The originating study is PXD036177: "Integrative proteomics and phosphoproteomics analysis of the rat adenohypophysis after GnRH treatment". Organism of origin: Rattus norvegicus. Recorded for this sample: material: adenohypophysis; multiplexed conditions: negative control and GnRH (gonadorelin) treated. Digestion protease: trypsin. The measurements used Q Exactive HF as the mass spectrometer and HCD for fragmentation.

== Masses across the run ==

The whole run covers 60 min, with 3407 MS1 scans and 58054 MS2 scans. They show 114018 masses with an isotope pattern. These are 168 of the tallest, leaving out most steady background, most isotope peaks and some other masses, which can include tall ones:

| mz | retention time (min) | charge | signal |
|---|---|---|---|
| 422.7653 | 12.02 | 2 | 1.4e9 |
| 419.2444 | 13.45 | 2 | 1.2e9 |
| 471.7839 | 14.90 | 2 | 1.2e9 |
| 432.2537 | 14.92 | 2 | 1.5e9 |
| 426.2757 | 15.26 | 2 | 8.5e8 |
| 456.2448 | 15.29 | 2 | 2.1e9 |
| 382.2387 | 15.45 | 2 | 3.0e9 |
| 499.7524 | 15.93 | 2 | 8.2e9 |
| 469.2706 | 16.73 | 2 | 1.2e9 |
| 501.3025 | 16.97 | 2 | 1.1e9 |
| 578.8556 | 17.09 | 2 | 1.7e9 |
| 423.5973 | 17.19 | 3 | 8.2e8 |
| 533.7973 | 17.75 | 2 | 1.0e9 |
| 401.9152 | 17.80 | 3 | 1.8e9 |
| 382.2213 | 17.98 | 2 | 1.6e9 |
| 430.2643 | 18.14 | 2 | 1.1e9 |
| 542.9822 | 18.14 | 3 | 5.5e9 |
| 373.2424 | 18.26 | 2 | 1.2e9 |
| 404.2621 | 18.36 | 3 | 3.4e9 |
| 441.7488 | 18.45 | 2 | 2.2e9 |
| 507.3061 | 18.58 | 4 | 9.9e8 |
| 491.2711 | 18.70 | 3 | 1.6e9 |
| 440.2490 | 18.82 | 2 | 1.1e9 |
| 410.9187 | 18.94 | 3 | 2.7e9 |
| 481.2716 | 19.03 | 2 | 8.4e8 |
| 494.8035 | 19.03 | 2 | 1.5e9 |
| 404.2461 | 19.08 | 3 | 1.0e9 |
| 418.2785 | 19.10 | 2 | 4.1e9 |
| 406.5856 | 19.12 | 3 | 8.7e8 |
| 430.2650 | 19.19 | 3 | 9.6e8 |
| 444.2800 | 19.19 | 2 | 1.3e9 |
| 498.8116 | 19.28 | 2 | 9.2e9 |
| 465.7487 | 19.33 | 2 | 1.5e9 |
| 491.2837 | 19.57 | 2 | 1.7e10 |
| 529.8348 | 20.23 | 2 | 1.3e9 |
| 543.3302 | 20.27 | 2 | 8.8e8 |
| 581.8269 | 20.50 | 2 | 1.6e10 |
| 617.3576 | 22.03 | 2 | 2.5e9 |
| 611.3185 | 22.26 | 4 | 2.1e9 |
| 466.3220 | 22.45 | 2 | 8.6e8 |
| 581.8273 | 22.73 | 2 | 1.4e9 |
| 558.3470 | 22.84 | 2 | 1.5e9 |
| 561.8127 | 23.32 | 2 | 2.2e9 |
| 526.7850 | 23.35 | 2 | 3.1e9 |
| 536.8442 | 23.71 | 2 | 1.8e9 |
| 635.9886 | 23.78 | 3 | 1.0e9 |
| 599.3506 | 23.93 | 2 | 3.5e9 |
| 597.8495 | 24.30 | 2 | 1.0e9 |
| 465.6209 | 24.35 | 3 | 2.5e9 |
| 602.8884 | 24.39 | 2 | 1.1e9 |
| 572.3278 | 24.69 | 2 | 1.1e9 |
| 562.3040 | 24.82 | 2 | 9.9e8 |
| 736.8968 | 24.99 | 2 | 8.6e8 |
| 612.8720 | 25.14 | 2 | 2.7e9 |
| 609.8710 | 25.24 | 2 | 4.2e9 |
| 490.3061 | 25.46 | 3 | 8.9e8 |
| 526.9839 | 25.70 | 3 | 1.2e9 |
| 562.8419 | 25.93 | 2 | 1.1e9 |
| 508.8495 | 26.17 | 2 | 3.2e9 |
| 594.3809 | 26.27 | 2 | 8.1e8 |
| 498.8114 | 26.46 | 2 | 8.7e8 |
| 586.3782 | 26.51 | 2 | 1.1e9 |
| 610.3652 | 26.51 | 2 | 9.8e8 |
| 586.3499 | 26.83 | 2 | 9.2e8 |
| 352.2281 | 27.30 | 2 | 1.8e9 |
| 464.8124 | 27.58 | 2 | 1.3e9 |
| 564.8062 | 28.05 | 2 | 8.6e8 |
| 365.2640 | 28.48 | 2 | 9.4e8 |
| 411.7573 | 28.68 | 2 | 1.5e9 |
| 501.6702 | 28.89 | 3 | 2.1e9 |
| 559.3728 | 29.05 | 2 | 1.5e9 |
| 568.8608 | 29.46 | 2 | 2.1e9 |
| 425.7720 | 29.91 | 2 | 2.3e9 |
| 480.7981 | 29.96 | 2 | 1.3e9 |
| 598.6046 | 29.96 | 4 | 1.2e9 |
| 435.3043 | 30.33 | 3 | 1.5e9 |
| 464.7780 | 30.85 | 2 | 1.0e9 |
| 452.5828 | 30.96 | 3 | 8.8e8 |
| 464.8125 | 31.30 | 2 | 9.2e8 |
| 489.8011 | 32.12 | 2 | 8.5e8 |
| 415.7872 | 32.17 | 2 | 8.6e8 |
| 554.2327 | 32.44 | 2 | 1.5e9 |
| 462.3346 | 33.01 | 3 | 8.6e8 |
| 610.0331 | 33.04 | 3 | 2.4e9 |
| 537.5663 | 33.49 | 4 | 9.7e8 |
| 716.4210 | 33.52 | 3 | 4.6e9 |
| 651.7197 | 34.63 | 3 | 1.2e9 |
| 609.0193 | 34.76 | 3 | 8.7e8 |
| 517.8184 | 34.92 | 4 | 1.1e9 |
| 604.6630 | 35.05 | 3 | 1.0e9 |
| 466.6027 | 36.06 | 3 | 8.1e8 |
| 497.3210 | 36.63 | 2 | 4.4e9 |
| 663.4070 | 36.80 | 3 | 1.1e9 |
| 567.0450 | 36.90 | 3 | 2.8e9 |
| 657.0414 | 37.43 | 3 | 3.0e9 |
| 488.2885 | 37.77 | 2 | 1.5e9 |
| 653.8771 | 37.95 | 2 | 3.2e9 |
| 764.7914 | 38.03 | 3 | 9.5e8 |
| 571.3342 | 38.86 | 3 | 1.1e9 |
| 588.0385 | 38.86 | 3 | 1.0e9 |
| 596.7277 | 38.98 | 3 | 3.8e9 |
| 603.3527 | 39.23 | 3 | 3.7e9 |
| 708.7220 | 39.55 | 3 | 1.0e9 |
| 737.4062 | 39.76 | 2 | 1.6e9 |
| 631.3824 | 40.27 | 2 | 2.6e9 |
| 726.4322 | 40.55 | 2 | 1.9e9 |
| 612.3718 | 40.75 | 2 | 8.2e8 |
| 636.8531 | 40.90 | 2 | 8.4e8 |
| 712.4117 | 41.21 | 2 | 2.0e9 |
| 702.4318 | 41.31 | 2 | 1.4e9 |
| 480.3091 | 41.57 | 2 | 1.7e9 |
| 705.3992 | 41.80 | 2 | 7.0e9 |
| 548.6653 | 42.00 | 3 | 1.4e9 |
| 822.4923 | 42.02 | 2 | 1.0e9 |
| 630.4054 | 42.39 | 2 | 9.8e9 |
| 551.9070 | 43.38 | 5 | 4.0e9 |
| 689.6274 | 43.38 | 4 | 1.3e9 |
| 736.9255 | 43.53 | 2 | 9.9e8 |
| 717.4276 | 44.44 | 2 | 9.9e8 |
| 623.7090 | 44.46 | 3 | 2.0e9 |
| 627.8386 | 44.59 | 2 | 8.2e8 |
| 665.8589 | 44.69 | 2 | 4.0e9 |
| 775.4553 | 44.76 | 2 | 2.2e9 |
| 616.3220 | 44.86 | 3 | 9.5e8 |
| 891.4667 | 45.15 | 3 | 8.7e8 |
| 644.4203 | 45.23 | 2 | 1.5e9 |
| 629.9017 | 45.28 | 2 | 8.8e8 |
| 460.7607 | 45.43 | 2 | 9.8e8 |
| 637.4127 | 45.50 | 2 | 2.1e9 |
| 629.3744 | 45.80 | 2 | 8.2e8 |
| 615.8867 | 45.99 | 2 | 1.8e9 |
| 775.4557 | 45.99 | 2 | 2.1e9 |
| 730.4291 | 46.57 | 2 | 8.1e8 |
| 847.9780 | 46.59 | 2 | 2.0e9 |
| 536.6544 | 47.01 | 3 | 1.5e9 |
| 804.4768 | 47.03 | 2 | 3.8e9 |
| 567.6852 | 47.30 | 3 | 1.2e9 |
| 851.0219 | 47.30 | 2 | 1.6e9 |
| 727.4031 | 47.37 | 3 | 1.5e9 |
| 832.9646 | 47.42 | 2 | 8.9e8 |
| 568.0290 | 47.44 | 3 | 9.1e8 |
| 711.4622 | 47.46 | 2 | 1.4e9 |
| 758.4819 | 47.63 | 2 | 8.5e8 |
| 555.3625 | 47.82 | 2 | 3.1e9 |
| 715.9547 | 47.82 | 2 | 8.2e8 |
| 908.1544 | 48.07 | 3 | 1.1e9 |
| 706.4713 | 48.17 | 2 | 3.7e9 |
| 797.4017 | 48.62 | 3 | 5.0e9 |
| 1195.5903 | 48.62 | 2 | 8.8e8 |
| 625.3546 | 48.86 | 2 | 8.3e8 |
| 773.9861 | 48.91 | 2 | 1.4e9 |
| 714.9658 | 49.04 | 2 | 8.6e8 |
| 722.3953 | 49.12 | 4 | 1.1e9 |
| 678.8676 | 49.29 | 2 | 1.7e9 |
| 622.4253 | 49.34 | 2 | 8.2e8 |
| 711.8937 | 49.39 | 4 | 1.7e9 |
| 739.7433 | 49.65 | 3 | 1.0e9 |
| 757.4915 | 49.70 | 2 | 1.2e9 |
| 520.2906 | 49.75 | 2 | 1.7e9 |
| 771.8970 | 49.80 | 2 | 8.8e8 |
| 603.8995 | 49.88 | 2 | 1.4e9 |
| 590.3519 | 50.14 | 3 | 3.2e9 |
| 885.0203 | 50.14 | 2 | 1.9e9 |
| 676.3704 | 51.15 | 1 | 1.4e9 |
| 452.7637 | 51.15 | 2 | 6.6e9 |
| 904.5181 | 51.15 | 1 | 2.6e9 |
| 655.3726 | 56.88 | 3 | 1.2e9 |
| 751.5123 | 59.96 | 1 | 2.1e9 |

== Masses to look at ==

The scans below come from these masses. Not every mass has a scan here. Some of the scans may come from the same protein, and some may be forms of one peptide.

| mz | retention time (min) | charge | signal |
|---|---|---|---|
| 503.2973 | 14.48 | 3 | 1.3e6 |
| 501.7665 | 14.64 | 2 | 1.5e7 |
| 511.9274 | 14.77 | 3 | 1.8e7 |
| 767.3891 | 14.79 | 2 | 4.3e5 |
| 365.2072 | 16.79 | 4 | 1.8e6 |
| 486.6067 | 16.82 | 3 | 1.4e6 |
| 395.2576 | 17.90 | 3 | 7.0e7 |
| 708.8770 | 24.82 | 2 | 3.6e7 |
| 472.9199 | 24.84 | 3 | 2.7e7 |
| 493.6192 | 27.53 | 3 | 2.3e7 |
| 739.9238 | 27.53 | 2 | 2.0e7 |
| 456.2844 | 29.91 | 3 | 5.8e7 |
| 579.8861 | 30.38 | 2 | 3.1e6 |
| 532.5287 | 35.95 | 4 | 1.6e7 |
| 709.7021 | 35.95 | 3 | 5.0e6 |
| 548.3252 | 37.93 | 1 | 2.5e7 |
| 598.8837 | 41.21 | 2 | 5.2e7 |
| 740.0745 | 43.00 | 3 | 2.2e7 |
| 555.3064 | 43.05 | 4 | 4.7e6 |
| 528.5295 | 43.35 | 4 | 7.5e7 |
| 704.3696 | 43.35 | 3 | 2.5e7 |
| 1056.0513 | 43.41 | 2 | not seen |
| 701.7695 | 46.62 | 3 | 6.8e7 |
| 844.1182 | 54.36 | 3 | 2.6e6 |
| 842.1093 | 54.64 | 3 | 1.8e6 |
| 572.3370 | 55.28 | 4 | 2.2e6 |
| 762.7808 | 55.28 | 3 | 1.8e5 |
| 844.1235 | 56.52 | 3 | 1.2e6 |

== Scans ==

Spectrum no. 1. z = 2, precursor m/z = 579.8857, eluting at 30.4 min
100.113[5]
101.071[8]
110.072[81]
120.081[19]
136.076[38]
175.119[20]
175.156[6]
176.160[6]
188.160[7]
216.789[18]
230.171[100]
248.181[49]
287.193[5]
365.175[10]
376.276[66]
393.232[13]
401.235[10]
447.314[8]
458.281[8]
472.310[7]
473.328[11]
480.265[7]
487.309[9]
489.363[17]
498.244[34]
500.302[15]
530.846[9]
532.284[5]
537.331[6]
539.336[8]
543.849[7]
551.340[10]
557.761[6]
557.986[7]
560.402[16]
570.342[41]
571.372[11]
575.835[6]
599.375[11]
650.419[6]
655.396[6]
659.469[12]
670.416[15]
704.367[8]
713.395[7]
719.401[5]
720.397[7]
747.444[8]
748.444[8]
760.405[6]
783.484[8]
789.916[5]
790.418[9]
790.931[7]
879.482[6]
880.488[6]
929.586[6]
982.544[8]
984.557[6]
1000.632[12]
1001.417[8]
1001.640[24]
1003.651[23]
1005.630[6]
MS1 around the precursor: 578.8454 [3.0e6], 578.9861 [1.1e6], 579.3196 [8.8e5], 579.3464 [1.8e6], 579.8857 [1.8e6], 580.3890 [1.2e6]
Assignments:
y1 376.276
y2 489.363
y3 560.402
y4 659.469
b1 287.193
b2 401.235
b3 500.302
b4 599.375
b5 670.416
b6 783.484
a3 472.310
precursor-NH3++ 571.372
cleaved tag 230.171
Assignment: [TMT6plex]-GNVVAIK[TMT6plex] - confident

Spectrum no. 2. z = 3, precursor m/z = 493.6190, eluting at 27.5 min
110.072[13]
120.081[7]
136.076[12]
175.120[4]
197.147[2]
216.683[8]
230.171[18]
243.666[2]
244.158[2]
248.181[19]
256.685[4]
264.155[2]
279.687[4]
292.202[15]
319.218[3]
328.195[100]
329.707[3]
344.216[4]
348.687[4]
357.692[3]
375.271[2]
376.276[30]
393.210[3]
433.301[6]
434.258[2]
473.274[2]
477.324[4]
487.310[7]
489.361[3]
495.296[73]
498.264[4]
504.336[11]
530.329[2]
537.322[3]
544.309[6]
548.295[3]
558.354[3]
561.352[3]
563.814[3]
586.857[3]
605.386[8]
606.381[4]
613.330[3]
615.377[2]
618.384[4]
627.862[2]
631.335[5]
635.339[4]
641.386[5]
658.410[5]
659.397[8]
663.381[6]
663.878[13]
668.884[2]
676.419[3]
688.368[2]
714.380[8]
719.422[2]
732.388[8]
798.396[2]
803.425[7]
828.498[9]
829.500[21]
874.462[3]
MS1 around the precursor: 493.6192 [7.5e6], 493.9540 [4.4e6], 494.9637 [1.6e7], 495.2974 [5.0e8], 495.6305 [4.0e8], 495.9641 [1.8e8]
Assignments:
y1 376.276
y2 504.336
y3 605.386
y4 676.419
b2 473.274
b3 544.309
b4 631.335
b5 732.388
b6 803.425
b7 874.462
y2-NH3 487.310
y2-NH3++ 244.158
y4-H2O 658.410
y4-NH3 659.397
y4-H2O++ 329.707
b4-H2O 613.330
b5-H2O 714.380
cleaved tag 230.171
Assignment: [TMT6plex]-WGASTAATQK[TMT6plex] - confident

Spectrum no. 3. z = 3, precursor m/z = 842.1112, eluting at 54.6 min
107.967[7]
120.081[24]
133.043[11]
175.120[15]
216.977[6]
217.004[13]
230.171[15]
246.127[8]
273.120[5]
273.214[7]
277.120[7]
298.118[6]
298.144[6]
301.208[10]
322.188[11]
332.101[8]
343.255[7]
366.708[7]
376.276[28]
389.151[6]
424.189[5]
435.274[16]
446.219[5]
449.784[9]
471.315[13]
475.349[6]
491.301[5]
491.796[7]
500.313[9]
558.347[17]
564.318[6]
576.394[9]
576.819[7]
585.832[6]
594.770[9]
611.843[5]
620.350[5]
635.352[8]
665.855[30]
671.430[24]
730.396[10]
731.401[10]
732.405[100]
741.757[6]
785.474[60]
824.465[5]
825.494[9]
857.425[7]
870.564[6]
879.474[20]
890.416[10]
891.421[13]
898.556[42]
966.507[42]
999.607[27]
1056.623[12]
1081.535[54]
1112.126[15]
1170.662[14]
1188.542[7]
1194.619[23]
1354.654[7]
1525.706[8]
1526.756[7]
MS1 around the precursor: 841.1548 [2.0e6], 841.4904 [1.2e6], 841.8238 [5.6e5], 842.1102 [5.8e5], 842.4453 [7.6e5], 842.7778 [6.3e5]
Assignments:
y1 175.120
y2 322.188
y3 435.274
y4 564.318
y5 635.352
y6 732.405
y6++ 366.708
y7 879.474
y8 966.507
y9 1081.535
y10 1194.619
y11 1354.654
y13 1525.706
b1 343.255
b2 471.315
b3 558.347
b4 671.430
b5 785.474
b6 898.556
b7 999.607
b8 1056.623
b9 1170.662
a6 870.564
internal TGN 273.120
internal GNC[Carbamidomethyl] 332.101
internal C[Carbamidomethyl]LD 389.151
imm. F 120.081
imm. C(cam) 133.043
cleaved tag 230.171
Assignment: [TMT6plex]-LQSLNLTGNC[Carbamidomethyl]LDSFPAELFR - confident

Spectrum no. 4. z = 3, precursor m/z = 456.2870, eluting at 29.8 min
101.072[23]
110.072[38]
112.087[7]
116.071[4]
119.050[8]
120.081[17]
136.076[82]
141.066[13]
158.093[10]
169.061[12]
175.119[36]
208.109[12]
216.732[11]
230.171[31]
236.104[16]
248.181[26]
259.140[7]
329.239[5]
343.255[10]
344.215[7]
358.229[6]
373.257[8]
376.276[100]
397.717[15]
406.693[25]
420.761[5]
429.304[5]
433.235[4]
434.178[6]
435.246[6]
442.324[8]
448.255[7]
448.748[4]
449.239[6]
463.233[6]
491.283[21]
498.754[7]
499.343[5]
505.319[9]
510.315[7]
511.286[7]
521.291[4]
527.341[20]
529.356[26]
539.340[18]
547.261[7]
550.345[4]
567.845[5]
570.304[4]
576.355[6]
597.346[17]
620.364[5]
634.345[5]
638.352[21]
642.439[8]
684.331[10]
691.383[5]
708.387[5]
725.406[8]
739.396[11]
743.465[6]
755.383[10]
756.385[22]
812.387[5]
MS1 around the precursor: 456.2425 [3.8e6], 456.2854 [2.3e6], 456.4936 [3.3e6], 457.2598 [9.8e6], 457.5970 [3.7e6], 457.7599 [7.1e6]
Assignments:
y1 175.119
y3 373.257
y4 510.315
y5 597.346
y6 725.406
b1 329.239
b2 442.324
b3 529.356
b4 642.439
y1-NH3 158.093
y6-NH3 708.387
imm. Q 101.072
imm. H 110.072
imm. R-NH3 112.087
cleaved tag 230.171
Assignment: [TMT6plex]-VLSIQSHVVR - confident

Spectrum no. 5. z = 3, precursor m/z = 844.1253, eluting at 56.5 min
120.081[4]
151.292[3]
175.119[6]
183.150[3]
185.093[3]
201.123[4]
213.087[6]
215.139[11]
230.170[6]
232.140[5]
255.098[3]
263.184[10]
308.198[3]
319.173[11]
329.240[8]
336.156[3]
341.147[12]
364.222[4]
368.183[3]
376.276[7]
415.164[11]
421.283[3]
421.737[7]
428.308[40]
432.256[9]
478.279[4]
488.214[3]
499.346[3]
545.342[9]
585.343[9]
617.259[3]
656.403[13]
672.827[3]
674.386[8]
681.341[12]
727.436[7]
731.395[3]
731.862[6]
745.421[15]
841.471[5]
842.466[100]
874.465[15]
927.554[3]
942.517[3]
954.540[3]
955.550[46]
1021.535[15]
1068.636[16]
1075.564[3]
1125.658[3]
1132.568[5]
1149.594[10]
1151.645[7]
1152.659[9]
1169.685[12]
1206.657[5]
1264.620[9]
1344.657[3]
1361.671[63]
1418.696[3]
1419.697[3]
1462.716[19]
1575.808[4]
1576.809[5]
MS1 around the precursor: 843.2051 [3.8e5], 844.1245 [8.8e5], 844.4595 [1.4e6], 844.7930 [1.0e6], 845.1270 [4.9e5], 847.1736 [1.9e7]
Assignments:
y1 175.119
y2 232.140
y3 319.173
y4 432.256
y5 545.342
y6 674.386
y7 745.421
y8 874.465
y9 1021.535
y10 1149.594
y11 1264.620
y12 1361.671
y12++ 681.341
y13 1462.716
y13++ 731.862
y14 1575.808
b1 329.240
b2 428.308
b4 656.403
b5 727.436
b6 842.466
b7 955.550
b8 1068.636
b9 1169.685
y10-NH3 1132.568
y12-NH3 1344.657
y12-NH3++ 672.827
a7 927.554
internal PN[Deamidated]-CO 185.093
internal LS 201.123
internal PN[Deamidated] 213.087
internal IT 215.139
internal PN[Deamidated]Q 341.147
internal PMAD 415.164
internal PN[Deamidated]QF 488.214
internal PN[Deamidated]QFE 617.259
imm. F 120.081
cleaved tag 230.170
y14 iso1 1576.809
Assignment: [TMT6plex]-VVPMADIITPN[Deamidated]QFEAELLSGR - confident

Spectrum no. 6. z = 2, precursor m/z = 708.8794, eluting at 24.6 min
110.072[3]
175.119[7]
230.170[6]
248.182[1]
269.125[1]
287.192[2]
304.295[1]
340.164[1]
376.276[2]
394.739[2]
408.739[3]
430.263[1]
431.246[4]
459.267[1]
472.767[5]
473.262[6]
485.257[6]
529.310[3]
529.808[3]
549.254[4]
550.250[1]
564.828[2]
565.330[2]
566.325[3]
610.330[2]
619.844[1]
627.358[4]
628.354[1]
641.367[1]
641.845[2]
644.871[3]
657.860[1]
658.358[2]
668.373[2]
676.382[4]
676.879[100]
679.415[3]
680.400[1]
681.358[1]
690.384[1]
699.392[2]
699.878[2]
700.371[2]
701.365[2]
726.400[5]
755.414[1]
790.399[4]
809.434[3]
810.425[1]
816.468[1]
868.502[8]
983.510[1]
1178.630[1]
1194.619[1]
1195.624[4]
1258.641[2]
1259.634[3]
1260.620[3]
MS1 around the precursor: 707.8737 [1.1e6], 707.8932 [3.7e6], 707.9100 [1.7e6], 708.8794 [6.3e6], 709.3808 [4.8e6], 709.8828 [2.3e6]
Assignments:
y1 175.119
y6 627.358
y7 755.414
y8 868.502
b1 287.192
b3 549.254
b5 790.399
y6-NH3 610.330
b3-CH4SO 485.257
b5-CH4SO 726.400
precursor-CH4SO++ 676.879
precursor-H2O++ 699.878
precursor-NH3++ 700.371
cleaved tag 230.170
Assignment: [TMT6plex]-GM[Oxidation]DLQPGNALR - fairly confident

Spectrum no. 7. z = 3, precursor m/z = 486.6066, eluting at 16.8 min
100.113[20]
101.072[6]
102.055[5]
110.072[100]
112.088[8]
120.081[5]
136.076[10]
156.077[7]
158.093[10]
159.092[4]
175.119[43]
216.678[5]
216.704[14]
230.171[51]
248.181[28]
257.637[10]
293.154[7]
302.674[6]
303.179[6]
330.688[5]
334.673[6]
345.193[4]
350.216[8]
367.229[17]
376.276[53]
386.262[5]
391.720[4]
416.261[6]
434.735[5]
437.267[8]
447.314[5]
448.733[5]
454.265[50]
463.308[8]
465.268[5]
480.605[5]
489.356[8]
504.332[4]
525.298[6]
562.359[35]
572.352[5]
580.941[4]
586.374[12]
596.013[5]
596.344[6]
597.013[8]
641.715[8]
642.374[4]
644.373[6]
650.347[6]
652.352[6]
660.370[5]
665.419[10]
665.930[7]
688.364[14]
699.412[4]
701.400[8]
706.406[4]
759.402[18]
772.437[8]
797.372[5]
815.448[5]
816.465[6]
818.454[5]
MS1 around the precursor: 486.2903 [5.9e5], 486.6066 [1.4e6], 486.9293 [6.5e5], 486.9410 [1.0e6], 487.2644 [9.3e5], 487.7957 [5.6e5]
Assignments:
y1 376.276
y2 562.359
y3 699.412
y3++ 350.216
b1 367.229
b3 525.298
b4 688.364
b5 759.402
b6++ 448.733
a4 660.370
precursor-H2O+++ 480.605
imm. H 110.072
imm. Y 136.076
imm. W 159.092
cleaved tag 230.171
Assignment: [TMT6plex]-HTGYAHWK[TMT6plex] - confident

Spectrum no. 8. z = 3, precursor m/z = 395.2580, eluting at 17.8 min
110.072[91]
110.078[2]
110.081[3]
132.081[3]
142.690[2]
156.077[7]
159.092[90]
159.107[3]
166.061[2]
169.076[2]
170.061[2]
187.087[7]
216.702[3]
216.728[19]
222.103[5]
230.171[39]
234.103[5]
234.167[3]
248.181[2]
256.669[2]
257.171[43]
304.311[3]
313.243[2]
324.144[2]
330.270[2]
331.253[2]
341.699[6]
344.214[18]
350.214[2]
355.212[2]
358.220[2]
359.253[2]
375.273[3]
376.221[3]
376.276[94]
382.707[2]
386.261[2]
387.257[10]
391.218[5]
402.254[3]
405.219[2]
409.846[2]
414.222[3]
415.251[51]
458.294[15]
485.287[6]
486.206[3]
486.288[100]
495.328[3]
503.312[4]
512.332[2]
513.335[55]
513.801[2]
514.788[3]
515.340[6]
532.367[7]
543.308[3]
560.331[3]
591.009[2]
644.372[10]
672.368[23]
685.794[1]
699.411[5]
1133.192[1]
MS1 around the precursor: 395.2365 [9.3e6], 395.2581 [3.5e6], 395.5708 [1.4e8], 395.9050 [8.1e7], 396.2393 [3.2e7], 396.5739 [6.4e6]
Assignments:
y1 376.276
y3 532.367
b2 402.254
b3 515.340
b5++ 355.212
y1-NH3 359.253
imm. H 110.072
cleaved tag 230.171
Assignment: [TMT6plex]-TALHGVK[TMT6plex] - doubtful

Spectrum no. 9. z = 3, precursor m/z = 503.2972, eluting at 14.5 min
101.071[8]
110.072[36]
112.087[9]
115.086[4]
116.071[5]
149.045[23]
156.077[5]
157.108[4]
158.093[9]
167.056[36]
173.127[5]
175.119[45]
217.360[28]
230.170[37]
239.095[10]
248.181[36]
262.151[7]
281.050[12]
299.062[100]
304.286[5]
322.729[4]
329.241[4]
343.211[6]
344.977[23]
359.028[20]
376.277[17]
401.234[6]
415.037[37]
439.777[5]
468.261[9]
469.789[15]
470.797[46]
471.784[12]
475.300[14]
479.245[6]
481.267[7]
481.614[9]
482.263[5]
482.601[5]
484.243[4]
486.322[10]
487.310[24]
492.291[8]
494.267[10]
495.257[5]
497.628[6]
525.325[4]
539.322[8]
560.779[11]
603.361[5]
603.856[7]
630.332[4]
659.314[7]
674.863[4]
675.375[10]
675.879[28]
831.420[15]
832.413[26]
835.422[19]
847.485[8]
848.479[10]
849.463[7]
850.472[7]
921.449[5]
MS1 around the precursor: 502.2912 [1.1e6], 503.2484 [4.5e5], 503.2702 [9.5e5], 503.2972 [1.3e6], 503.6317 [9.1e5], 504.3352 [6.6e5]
Assignments:
y1 175.119
y5 630.332
y8 921.449
b2++ 322.729
b4++ 439.777
b5++ 475.300
b6++ 539.322
b7++ 603.361
y1-H2O 157.108
y1-NH3 158.093
precursor-NH3+++ 497.628
imm. Q 101.071
imm. R-NH3 112.087
cleaved tag 230.170
Assignment: [TMT6plex]-K[TMT6plex]GSFAQQQR - fairly confident

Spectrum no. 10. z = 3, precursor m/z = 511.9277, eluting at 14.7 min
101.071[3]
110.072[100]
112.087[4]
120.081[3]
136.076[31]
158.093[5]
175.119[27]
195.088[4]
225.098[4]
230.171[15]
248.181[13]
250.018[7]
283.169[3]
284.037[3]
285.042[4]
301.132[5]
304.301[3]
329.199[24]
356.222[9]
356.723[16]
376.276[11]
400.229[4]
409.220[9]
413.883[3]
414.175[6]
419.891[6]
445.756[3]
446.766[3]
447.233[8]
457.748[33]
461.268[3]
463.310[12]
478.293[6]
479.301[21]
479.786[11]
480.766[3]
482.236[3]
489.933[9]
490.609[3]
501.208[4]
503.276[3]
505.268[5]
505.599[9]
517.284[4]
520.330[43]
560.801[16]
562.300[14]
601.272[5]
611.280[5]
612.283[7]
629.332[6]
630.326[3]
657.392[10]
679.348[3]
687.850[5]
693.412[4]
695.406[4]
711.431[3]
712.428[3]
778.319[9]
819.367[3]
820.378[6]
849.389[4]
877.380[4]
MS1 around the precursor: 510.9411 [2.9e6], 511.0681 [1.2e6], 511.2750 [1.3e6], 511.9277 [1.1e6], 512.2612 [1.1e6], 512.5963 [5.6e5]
Assignments:
y1 376.276
y2 463.310
y3 520.330
y4 657.392
y4++ 329.199
y8++ 517.284
y9++ 560.801
y10++ 629.332
y10+++ 419.891
b3 414.175
b4 501.208
b7 778.319
b8 877.380
a8 849.389
internal HG 195.088
internal HS 225.098
internal YH 301.132
imm. H 110.072
imm. Y 136.076
cleaved tag 230.171
Assignment: [Acetyl]-AYHSGYGVHGSK[TMT6plex] - confident

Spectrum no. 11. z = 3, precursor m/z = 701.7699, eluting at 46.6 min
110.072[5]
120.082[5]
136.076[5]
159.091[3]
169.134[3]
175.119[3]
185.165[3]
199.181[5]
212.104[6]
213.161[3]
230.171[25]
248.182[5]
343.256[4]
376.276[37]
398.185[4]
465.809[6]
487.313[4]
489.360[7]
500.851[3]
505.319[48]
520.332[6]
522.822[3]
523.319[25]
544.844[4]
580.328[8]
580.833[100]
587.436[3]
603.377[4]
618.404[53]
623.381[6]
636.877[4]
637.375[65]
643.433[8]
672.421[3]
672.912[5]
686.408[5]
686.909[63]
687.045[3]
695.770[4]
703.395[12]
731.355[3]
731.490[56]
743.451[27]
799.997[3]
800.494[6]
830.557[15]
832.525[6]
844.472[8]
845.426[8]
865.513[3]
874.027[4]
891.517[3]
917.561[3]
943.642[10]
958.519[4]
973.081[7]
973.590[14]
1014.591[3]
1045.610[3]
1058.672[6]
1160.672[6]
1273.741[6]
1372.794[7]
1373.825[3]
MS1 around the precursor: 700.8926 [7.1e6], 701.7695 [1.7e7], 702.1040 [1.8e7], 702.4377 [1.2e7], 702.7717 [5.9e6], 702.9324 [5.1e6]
Assignments:
y1 376.276
y2 505.319
y3 618.404
y4 731.490
y5 830.557
y6 943.642
y7 1058.672
b1 587.436
b4++ 465.809
b5++ 523.319
b6 1160.672
b6++ 580.833
b7 1273.741
b7++ 637.375
b8++ 686.909
b9++ 743.451
b10++ 799.997
y2-H2O 487.313
precursor-H2O+++ 695.770
internal LV-CO 185.165
internal LV 213.161
cleaved tag 230.171
b10++ iso1 800.494
Assignment: [TMT6plex]-K[TMT6plex]LTEDDLVLLEK[TMT6plex] - confident

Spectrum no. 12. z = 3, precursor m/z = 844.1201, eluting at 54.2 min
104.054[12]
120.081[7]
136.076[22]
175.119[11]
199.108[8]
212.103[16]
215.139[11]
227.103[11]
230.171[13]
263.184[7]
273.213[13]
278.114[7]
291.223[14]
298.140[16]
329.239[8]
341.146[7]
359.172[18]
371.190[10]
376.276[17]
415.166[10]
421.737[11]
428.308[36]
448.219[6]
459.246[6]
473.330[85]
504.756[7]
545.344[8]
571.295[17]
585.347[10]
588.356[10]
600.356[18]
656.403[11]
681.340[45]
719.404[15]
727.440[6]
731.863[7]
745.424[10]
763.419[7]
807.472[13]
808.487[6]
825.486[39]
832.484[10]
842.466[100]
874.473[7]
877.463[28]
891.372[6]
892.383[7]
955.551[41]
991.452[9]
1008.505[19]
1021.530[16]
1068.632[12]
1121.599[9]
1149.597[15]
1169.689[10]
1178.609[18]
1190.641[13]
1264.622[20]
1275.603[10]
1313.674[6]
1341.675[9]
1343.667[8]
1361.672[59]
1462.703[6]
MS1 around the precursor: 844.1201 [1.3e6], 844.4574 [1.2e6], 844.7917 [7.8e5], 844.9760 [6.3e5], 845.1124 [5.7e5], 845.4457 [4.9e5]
The same precursor as scan 5, but 2 min earlier. Recurring here: that scan's y7, y8, y9, y10, y11, y12, y12++ and y13++.
Assignments:
y1 175.119
y5 545.344
y7 745.424
y8 874.473
y9 1021.530
y10 1149.597
y11 1264.622
y12 1361.672
y12++ 681.340
y13++ 731.863
b1 329.239
b2 428.308
b4 656.403
b5 727.440
b6 842.466
b7 955.551
b8 1068.632
b9 1169.689
y12-H2O 1343.667
internal TP 199.108
internal IT 215.139
internal PN[Deamidated]Q 341.146
internal PMAD 415.166
imm. M 104.054
imm. F 120.081
cleaved tag 230.171
Assignment: [TMT6plex]-VVPMADIITPN[Deamidated]QFEAELLSGR - confident

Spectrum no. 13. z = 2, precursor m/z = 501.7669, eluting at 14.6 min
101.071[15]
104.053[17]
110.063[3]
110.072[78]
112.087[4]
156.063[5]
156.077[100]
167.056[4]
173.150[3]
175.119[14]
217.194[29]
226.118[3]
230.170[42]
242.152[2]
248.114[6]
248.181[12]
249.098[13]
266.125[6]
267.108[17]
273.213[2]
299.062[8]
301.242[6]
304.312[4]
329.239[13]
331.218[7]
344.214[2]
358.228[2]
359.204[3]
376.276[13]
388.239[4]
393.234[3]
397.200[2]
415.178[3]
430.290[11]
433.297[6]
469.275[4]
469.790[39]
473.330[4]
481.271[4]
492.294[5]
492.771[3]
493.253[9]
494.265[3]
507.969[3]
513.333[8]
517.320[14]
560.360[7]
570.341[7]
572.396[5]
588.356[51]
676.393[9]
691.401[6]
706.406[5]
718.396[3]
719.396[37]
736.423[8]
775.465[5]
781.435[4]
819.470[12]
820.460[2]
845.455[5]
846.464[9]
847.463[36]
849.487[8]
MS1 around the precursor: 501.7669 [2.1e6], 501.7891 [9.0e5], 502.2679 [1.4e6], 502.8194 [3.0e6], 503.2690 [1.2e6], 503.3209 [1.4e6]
Assignments:
y1 156.077
y3 415.178
b1 331.218
b2 430.290
b3 517.320
b4 588.356
b5 719.396
b6 847.463
y2-H2O 266.125
y2-NH3 267.108
b4-H2O 570.341
a4 560.360
a5 691.401
precursor-NH3++ 493.253
imm. Q 101.071
imm. M 104.053
imm. H 110.072
cleaved tag 230.170
Assignment: [TMT6plex]-TVSAMQH - fairly confident

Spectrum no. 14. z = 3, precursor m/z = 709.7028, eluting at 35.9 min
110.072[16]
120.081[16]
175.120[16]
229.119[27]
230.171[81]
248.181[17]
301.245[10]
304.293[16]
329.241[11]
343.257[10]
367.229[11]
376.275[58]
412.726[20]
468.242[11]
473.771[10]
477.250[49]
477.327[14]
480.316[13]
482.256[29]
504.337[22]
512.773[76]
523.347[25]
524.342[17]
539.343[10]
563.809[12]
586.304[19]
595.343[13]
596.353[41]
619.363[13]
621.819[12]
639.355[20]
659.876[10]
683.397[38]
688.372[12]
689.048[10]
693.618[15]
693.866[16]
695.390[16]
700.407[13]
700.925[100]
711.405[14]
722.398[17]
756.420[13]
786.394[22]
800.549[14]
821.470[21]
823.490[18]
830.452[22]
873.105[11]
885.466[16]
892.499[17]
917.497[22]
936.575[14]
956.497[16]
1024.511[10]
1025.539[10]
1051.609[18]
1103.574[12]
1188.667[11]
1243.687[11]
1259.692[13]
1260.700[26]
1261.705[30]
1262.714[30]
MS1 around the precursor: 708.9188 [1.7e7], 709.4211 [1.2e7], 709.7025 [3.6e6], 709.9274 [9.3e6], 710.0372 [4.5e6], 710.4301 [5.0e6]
Assignments:
y1 175.120
y5 639.355
y6 786.394
y7 885.466
y8 956.497
y9 1103.574
b1 343.257
b2 480.316
b4 695.390
b5++ 412.726
b6++ 477.250
b7 1024.511
b7++ 512.773
b8++ 586.304
b9++ 621.819
y6-CH4SO 722.398
y7-CH4SO 821.470
y8-CH4SO 892.499
b6-H2O++ 468.242
a3 539.343
precursor-CH4SO+++ 688.372
imm. H 110.072
imm. F 120.081
cleaved tag 230.171
Assignment: [TMT6plex]-IHSQEEAFAVM[Oxidation]DVLHR - confident

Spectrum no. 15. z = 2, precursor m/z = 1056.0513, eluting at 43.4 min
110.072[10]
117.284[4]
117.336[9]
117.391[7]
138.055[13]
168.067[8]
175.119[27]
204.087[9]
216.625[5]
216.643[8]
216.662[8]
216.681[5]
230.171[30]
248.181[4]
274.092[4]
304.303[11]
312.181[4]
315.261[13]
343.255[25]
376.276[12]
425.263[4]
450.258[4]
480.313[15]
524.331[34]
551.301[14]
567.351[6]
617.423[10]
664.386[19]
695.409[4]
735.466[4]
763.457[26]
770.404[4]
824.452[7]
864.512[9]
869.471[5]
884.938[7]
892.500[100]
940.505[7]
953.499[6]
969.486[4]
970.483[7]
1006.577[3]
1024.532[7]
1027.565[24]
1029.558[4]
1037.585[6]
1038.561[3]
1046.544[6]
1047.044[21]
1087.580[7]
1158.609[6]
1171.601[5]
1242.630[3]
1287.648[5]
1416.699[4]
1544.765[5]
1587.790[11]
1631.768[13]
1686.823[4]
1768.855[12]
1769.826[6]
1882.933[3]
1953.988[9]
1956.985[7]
Relative to scan 14, this peptide measures about 16.00 Da lighter. Shared peaks include that scan's b1, b2, b7 and y1. Moved by the same mass: scan 14's y6 to 770.404, y7 to 869.471, y8 to 940.505, y9 to 1087.580.
Assignments:
y1 175.119
y2 312.181
y3 425.263
y4 524.331
y6 770.404
y7 869.471
y8 940.505
y9 1087.580
y10 1158.609
y11 1287.648
y12 1416.699
y13 1544.765
y14 1631.768
y15 1768.855
y15++ 884.938
b1 343.255
b2 480.313
b3 567.351
b4 695.409
b5 824.452
b6 953.499
b7 1024.532
b8 1171.601
b9 1242.630
b12 1587.790
b13 1686.823
a1 315.261
precursor-H2O++ 1047.044
imm. H 110.072
cleaved tag 230.171
Assignment: [TMT6plex]-IHSQEEAFAVMDVLHR - confident

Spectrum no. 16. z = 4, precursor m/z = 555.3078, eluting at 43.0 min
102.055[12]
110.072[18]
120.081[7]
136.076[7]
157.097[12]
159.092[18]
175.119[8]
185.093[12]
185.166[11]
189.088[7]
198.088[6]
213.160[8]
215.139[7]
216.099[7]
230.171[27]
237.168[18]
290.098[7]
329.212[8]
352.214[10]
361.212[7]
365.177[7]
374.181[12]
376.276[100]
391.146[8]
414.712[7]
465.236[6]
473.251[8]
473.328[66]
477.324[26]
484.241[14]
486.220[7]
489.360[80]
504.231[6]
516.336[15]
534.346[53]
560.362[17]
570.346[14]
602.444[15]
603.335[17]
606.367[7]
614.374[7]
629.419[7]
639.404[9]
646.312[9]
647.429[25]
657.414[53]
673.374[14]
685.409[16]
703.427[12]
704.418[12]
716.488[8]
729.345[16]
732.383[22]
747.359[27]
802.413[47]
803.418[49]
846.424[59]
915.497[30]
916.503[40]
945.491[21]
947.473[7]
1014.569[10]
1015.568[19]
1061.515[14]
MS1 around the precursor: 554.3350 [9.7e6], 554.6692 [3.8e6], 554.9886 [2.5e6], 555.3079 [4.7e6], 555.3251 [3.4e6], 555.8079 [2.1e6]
Assignments:
y1 376.276
y2 473.328
y2++ 237.168
y3 560.362
y4 657.414
y4++ 329.212
b4 646.312
b5 747.359
b6 846.424
b7 945.491
y4-H2O 639.404
b5-H2O 729.345
internal SSD 290.098
internal TSSD 391.146
cleaved tag 230.171
Assignment: [TMT6plex]-M[Oxidation]GPDTVVITSSDLPSPK[TMT6plex] - confident
Probable second peptide in the scan: [TMT6plex]-LSQDEIVLGTK[TMT6plex] (3+), giving y2 477.324, y3 534.346, y4 647.429, b4 673.374, b5 802.413, b6 915.497, b7 1014.569

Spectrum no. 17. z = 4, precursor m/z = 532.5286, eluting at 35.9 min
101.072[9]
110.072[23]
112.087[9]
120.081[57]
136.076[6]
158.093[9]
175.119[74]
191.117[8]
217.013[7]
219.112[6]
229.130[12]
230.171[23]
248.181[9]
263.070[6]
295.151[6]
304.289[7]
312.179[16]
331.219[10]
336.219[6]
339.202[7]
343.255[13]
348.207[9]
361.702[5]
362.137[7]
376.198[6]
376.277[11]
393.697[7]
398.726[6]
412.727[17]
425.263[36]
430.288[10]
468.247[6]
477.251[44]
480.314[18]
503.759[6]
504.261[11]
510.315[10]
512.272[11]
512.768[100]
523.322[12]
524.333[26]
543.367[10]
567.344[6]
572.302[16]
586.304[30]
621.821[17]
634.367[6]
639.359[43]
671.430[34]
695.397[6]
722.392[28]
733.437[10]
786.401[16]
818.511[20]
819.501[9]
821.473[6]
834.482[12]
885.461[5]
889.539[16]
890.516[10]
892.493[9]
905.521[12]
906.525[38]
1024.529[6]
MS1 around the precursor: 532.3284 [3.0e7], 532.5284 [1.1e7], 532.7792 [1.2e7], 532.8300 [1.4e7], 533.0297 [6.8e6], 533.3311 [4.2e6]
Same neutral mass as scan 14, at another charge and at about the same time. Shared peaks include scan 14's b7, b7++, b8++, b9++, y1, y5, y6 and y7.
Assignments:
y1 175.119
y2 312.179
y3 425.263
y4 524.333
y5 639.359
y6 786.401
y6++ 393.697
y7 885.461
b1 343.255
b2 480.314
b3 567.344
b4++ 348.207
b5++ 412.727
b6++ 477.251
b7 1024.529
b7++ 512.768
b8++ 586.304
b9++ 621.821
y1-NH3 158.093
y2-NH3 295.151
y6-CH4SO 722.392
y6-CH4SO++ 361.702
b4-H2O++ 339.202
b6-H2O++ 468.247
b7-H2O++ 503.759
internal AF-CO 191.117
internal AF 219.112
internal M[Oxidation]D 263.070
internal VM[Oxidation]D 362.137
imm. Q 101.072
imm. H 110.072
imm. R-NH3 112.087
imm. F 120.081
cleaved tag 230.171
Assignment: [TMT6plex]-IHSQEEAFAVM[Oxidation]DVLHR - confident

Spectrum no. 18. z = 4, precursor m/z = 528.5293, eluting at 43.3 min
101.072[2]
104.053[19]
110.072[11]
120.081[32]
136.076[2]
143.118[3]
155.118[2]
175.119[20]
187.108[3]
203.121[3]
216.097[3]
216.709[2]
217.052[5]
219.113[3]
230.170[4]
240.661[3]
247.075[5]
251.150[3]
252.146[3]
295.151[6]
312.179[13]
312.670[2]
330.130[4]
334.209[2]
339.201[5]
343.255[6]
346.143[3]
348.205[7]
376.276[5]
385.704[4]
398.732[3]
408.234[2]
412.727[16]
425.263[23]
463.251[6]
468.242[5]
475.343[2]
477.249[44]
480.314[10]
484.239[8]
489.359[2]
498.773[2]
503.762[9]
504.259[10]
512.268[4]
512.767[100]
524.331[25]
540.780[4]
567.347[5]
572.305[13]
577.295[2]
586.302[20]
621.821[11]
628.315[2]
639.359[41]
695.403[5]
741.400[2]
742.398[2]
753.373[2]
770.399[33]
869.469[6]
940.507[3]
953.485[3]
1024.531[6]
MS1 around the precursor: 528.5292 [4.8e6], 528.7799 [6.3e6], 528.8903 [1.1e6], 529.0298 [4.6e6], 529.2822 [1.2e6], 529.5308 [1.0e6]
Same neutral mass as scan 15, in a different charge state and at about the same time. Shared peaks include scan 15's b7, y1, y2, y3, y4, y6, y7 and y8.
Assignments:
y1 175.119
y2 312.179
y3 425.263
y4 524.331
y5 639.359
y6 770.399
y6++ 385.704
y7 869.469
y8 940.507
b1 343.255
b2 480.314
b2++ 240.661
b3 567.347
b4 695.403
b4++ 348.205
b5++ 412.727
b6 953.485
b6++ 477.249
b7 1024.531
b7++ 512.767
b8++ 586.302
b9++ 621.821
y2-NH3 295.151
y3-NH3 408.234
y6-NH3 753.373
b4-H2O++ 339.201
b6-H2O++ 468.242
b7-H2O++ 503.762
b7-NH3++ 504.259
b8-H2O++ 577.295
internal SQ 216.097
internal AF 219.113
internal MD 247.075
internal LH 251.150
internal EEA 330.130
internal VMD 346.143
imm. Q 101.072
imm. M 104.053
imm. H 110.072
imm. F 120.081
cleaved tag 230.170
Assignment: [TMT6plex]-IHSQEEAFAVMDVLHR - confident

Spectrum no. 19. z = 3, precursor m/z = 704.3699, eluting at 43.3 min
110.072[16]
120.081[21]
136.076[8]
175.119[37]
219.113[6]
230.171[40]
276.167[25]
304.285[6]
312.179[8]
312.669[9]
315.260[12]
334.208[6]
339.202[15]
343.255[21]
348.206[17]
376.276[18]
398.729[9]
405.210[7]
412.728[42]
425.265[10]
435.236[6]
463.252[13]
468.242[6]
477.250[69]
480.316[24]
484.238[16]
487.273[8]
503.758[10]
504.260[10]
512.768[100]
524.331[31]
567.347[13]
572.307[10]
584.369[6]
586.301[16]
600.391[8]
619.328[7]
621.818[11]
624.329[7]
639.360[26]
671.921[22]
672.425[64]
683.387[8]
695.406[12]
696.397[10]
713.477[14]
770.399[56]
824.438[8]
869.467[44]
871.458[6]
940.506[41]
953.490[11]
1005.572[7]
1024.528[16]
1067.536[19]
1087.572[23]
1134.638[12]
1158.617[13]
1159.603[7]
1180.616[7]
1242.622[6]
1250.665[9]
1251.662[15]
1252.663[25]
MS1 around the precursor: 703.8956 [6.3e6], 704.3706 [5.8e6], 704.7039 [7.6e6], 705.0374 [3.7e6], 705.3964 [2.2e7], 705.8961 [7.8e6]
Same neutral mass as scan 15, at another charge and at about the same time. Recurring here: that scan's y2, y3, y4, y6, y7, y8, y9 and y10.
Assignments:
y1 175.119
y2 312.179
y3 425.265
y4 524.331
y5 639.360
y6 770.399
y7 869.467
y7++ 435.236
y8 940.506
y9 1087.572
y10 1158.617
b1 343.255
b2 480.316
b3 567.347
b4 695.406
b4++ 348.206
b5++ 412.728
b6 953.490
b6++ 477.250
b7 1024.528
b7++ 512.768
b8++ 586.301
b9 1242.622
b9++ 621.818
b4-H2O++ 339.202
b6-H2O++ 468.242
b7-H2O++ 503.758
b7-NH3++ 504.260
a1 315.260
internal AF 219.113
imm. H 110.072
imm. F 120.081
cleaved tag 230.171
Assignment: [TMT6plex]-IHSQEEAFAVMDVLHR - confident

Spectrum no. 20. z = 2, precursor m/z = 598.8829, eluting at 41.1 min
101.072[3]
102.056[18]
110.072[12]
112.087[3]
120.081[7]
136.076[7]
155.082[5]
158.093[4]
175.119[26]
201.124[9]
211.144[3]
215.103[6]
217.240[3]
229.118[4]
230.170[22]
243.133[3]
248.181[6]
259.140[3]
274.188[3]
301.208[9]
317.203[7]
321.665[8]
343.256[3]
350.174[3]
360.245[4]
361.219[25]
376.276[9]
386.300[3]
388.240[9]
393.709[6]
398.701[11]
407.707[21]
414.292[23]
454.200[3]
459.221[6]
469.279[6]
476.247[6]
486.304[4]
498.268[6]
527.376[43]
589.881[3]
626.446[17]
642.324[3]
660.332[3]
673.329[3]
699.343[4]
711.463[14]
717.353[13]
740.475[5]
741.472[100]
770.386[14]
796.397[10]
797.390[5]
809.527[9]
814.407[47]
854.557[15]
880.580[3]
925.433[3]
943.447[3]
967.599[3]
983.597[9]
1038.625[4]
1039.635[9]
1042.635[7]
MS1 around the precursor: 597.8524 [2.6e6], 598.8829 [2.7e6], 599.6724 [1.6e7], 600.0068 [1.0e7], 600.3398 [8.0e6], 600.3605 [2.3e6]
Assignments:
y1 175.119
y4 486.304
y7 809.527
b1 317.203
b2 388.240
b5 711.463
y1-NH3 158.093
y2-NH3 259.140
y4-NH3 469.279
a2 360.245
precursor-H2O++ 589.881
imm. R-NH3 112.087
cleaved tag 230.170
Assignment: [TMT6plex]-SAPLLPLTR - fairly confident

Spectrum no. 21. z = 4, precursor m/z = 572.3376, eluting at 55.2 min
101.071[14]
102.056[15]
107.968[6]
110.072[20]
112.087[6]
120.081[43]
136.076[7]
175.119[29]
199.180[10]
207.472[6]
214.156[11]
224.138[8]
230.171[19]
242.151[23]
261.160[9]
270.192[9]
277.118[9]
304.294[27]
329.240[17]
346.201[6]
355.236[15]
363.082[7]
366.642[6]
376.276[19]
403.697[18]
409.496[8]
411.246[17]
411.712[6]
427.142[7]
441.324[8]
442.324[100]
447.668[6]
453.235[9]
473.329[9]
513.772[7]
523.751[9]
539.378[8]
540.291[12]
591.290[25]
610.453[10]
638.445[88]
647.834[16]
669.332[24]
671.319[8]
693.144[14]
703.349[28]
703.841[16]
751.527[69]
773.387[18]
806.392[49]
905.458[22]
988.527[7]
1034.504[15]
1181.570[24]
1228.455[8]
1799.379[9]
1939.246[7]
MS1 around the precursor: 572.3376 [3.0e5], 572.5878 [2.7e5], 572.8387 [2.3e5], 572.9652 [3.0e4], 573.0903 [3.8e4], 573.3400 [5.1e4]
Assignments:
y1 175.119
y3 411.246
y4 540.291
y5 669.332
y6 806.392
y6++ 403.697
y7 905.458
y7++ 453.235
y8 1034.504
y9 1181.570
y9++ 591.290
y10++ 647.834
b1 329.240
b2 442.324
b3 539.378
b4 638.445
b5 751.527
y11-NH3++ 703.349
a4 610.453
internal LQ-CO 214.156
internal LQ 242.151
internal LF 261.160
internal FE 277.118
internal LLQ 355.236
imm. Q 101.071
imm. E 102.056
imm. H 110.072
imm. R-NH3 112.087
imm. F 120.081
cleaved tag 230.171
Assignment: [TMT6plex]-VIPVLLQLFEVHEEHVR - confident

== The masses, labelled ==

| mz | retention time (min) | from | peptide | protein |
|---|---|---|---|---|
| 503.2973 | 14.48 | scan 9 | [TMT6plex]-K[TMT6plex]GSFAQQQR | Nudt13 |
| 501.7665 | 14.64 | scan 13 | [TMT6plex]-TVSAMQH | Pdxk |
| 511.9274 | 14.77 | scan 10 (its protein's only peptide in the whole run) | [Acetyl]-AYHSGYGVHGSK[TMT6plex] | Yif1a (rests on one peptide) |
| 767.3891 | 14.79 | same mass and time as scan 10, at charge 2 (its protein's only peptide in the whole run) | [Acetyl]-AYHSGYGVHGSK[TMT6plex] | Yif1a (rests on one peptide) |
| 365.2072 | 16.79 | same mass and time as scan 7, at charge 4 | [TMT6plex]-HTGYAHWK[TMT6plex] | Pdxk |
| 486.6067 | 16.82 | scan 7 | [TMT6plex]-HTGYAHWK[TMT6plex] | Pdxk |
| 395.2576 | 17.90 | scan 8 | [TMT6plex]-TALHGVK[TMT6plex] (only a guess) | Acin1, if the peptide is right |
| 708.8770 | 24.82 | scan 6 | [TMT6plex]-GM[Oxidation]DLQPGNALR | Lrrc47 |
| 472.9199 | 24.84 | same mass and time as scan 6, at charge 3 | [TMT6plex]-GM[Oxidation]DLQPGNALR | Lrrc47 |
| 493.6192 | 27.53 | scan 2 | [TMT6plex]-WGASTAATQK[TMT6plex] | Acin1 |
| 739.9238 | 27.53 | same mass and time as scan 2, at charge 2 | [TMT6plex]-WGASTAATQK[TMT6plex] | Acin1 |
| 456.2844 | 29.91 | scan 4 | [TMT6plex]-VLSIQSHVVR | Pdxk |
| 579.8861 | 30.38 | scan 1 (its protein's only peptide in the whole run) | [TMT6plex]-GNVVAIK[TMT6plex] | Npr2 (rests on one peptide) |
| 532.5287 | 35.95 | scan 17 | [TMT6plex]-IHSQEEAFAVM[Oxidation]DVLHR | Pdxk |
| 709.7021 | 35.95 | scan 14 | [TMT6plex]-IHSQEEAFAVM[Oxidation]DVLHR | Pdxk |
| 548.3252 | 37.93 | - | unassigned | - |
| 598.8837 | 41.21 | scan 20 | [TMT6plex]-SAPLLPLTR | Acin1 |
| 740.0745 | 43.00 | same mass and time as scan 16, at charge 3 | [TMT6plex]-M[Oxidation]GPDTVVITSSDLPSPK[TMT6plex] | Pdxk |
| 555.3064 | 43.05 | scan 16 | [TMT6plex]-M[Oxidation]GPDTVVITSSDLPSPK[TMT6plex] | Pdxk |
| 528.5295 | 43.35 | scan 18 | [TMT6plex]-IHSQEEAFAVMDVLHR | Pdxk |
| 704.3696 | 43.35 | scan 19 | [TMT6plex]-IHSQEEAFAVMDVLHR | Pdxk |
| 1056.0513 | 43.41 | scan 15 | [TMT6plex]-IHSQEEAFAVMDVLHR | Pdxk |
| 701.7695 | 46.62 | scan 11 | [TMT6plex]-K[TMT6plex]LTEDDLVLLEK[TMT6plex] | Plaa |
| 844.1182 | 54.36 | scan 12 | [TMT6plex]-VVPMADIITPN[Deamidated]QFEAELLSGR | Pdxk |
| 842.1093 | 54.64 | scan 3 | [TMT6plex]-LQSLNLTGNC[Carbamidomethyl]LDSFPAELFR | Lrrc47 |
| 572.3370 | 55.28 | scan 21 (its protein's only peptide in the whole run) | [TMT6plex]-VIPVLLQLFEVHEEHVR | Scyl3 (rests on one peptide) |
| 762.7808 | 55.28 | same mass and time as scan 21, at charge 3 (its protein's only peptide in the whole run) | [TMT6plex]-VIPVLLQLFEVHEEHVR | Scyl3 (rests on one peptide) |
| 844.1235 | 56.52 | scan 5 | [TMT6plex]-VVPMADIITPN[Deamidated]QFEAELLSGR | Pdxk |

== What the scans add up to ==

- Scans 2 and 20: 2 peptides of Apoptotic chromatin condensation inducer in the nucleus (Acin1, E9PST5). These scans cover residues 526-534 and 852-861 of its 1339 residues. Scan 8 may belong here too.
- Scans 3 and 6: 2 peptides of Leucine rich repeat containing 47 (Lrrc47, F1LT49). These scans cover residues 177-196 and 362-372 of its 601 residues.
- Scans 4, 5, 7, 12, 13, 14, 15, 16, 17, 18 and 19: 6 peptides of Pyridoxal kinase (Pdxk, O35331). These scans cover residues 7-16, 46-53, 140-160, 162-194 and 259-265 of its 312 residues.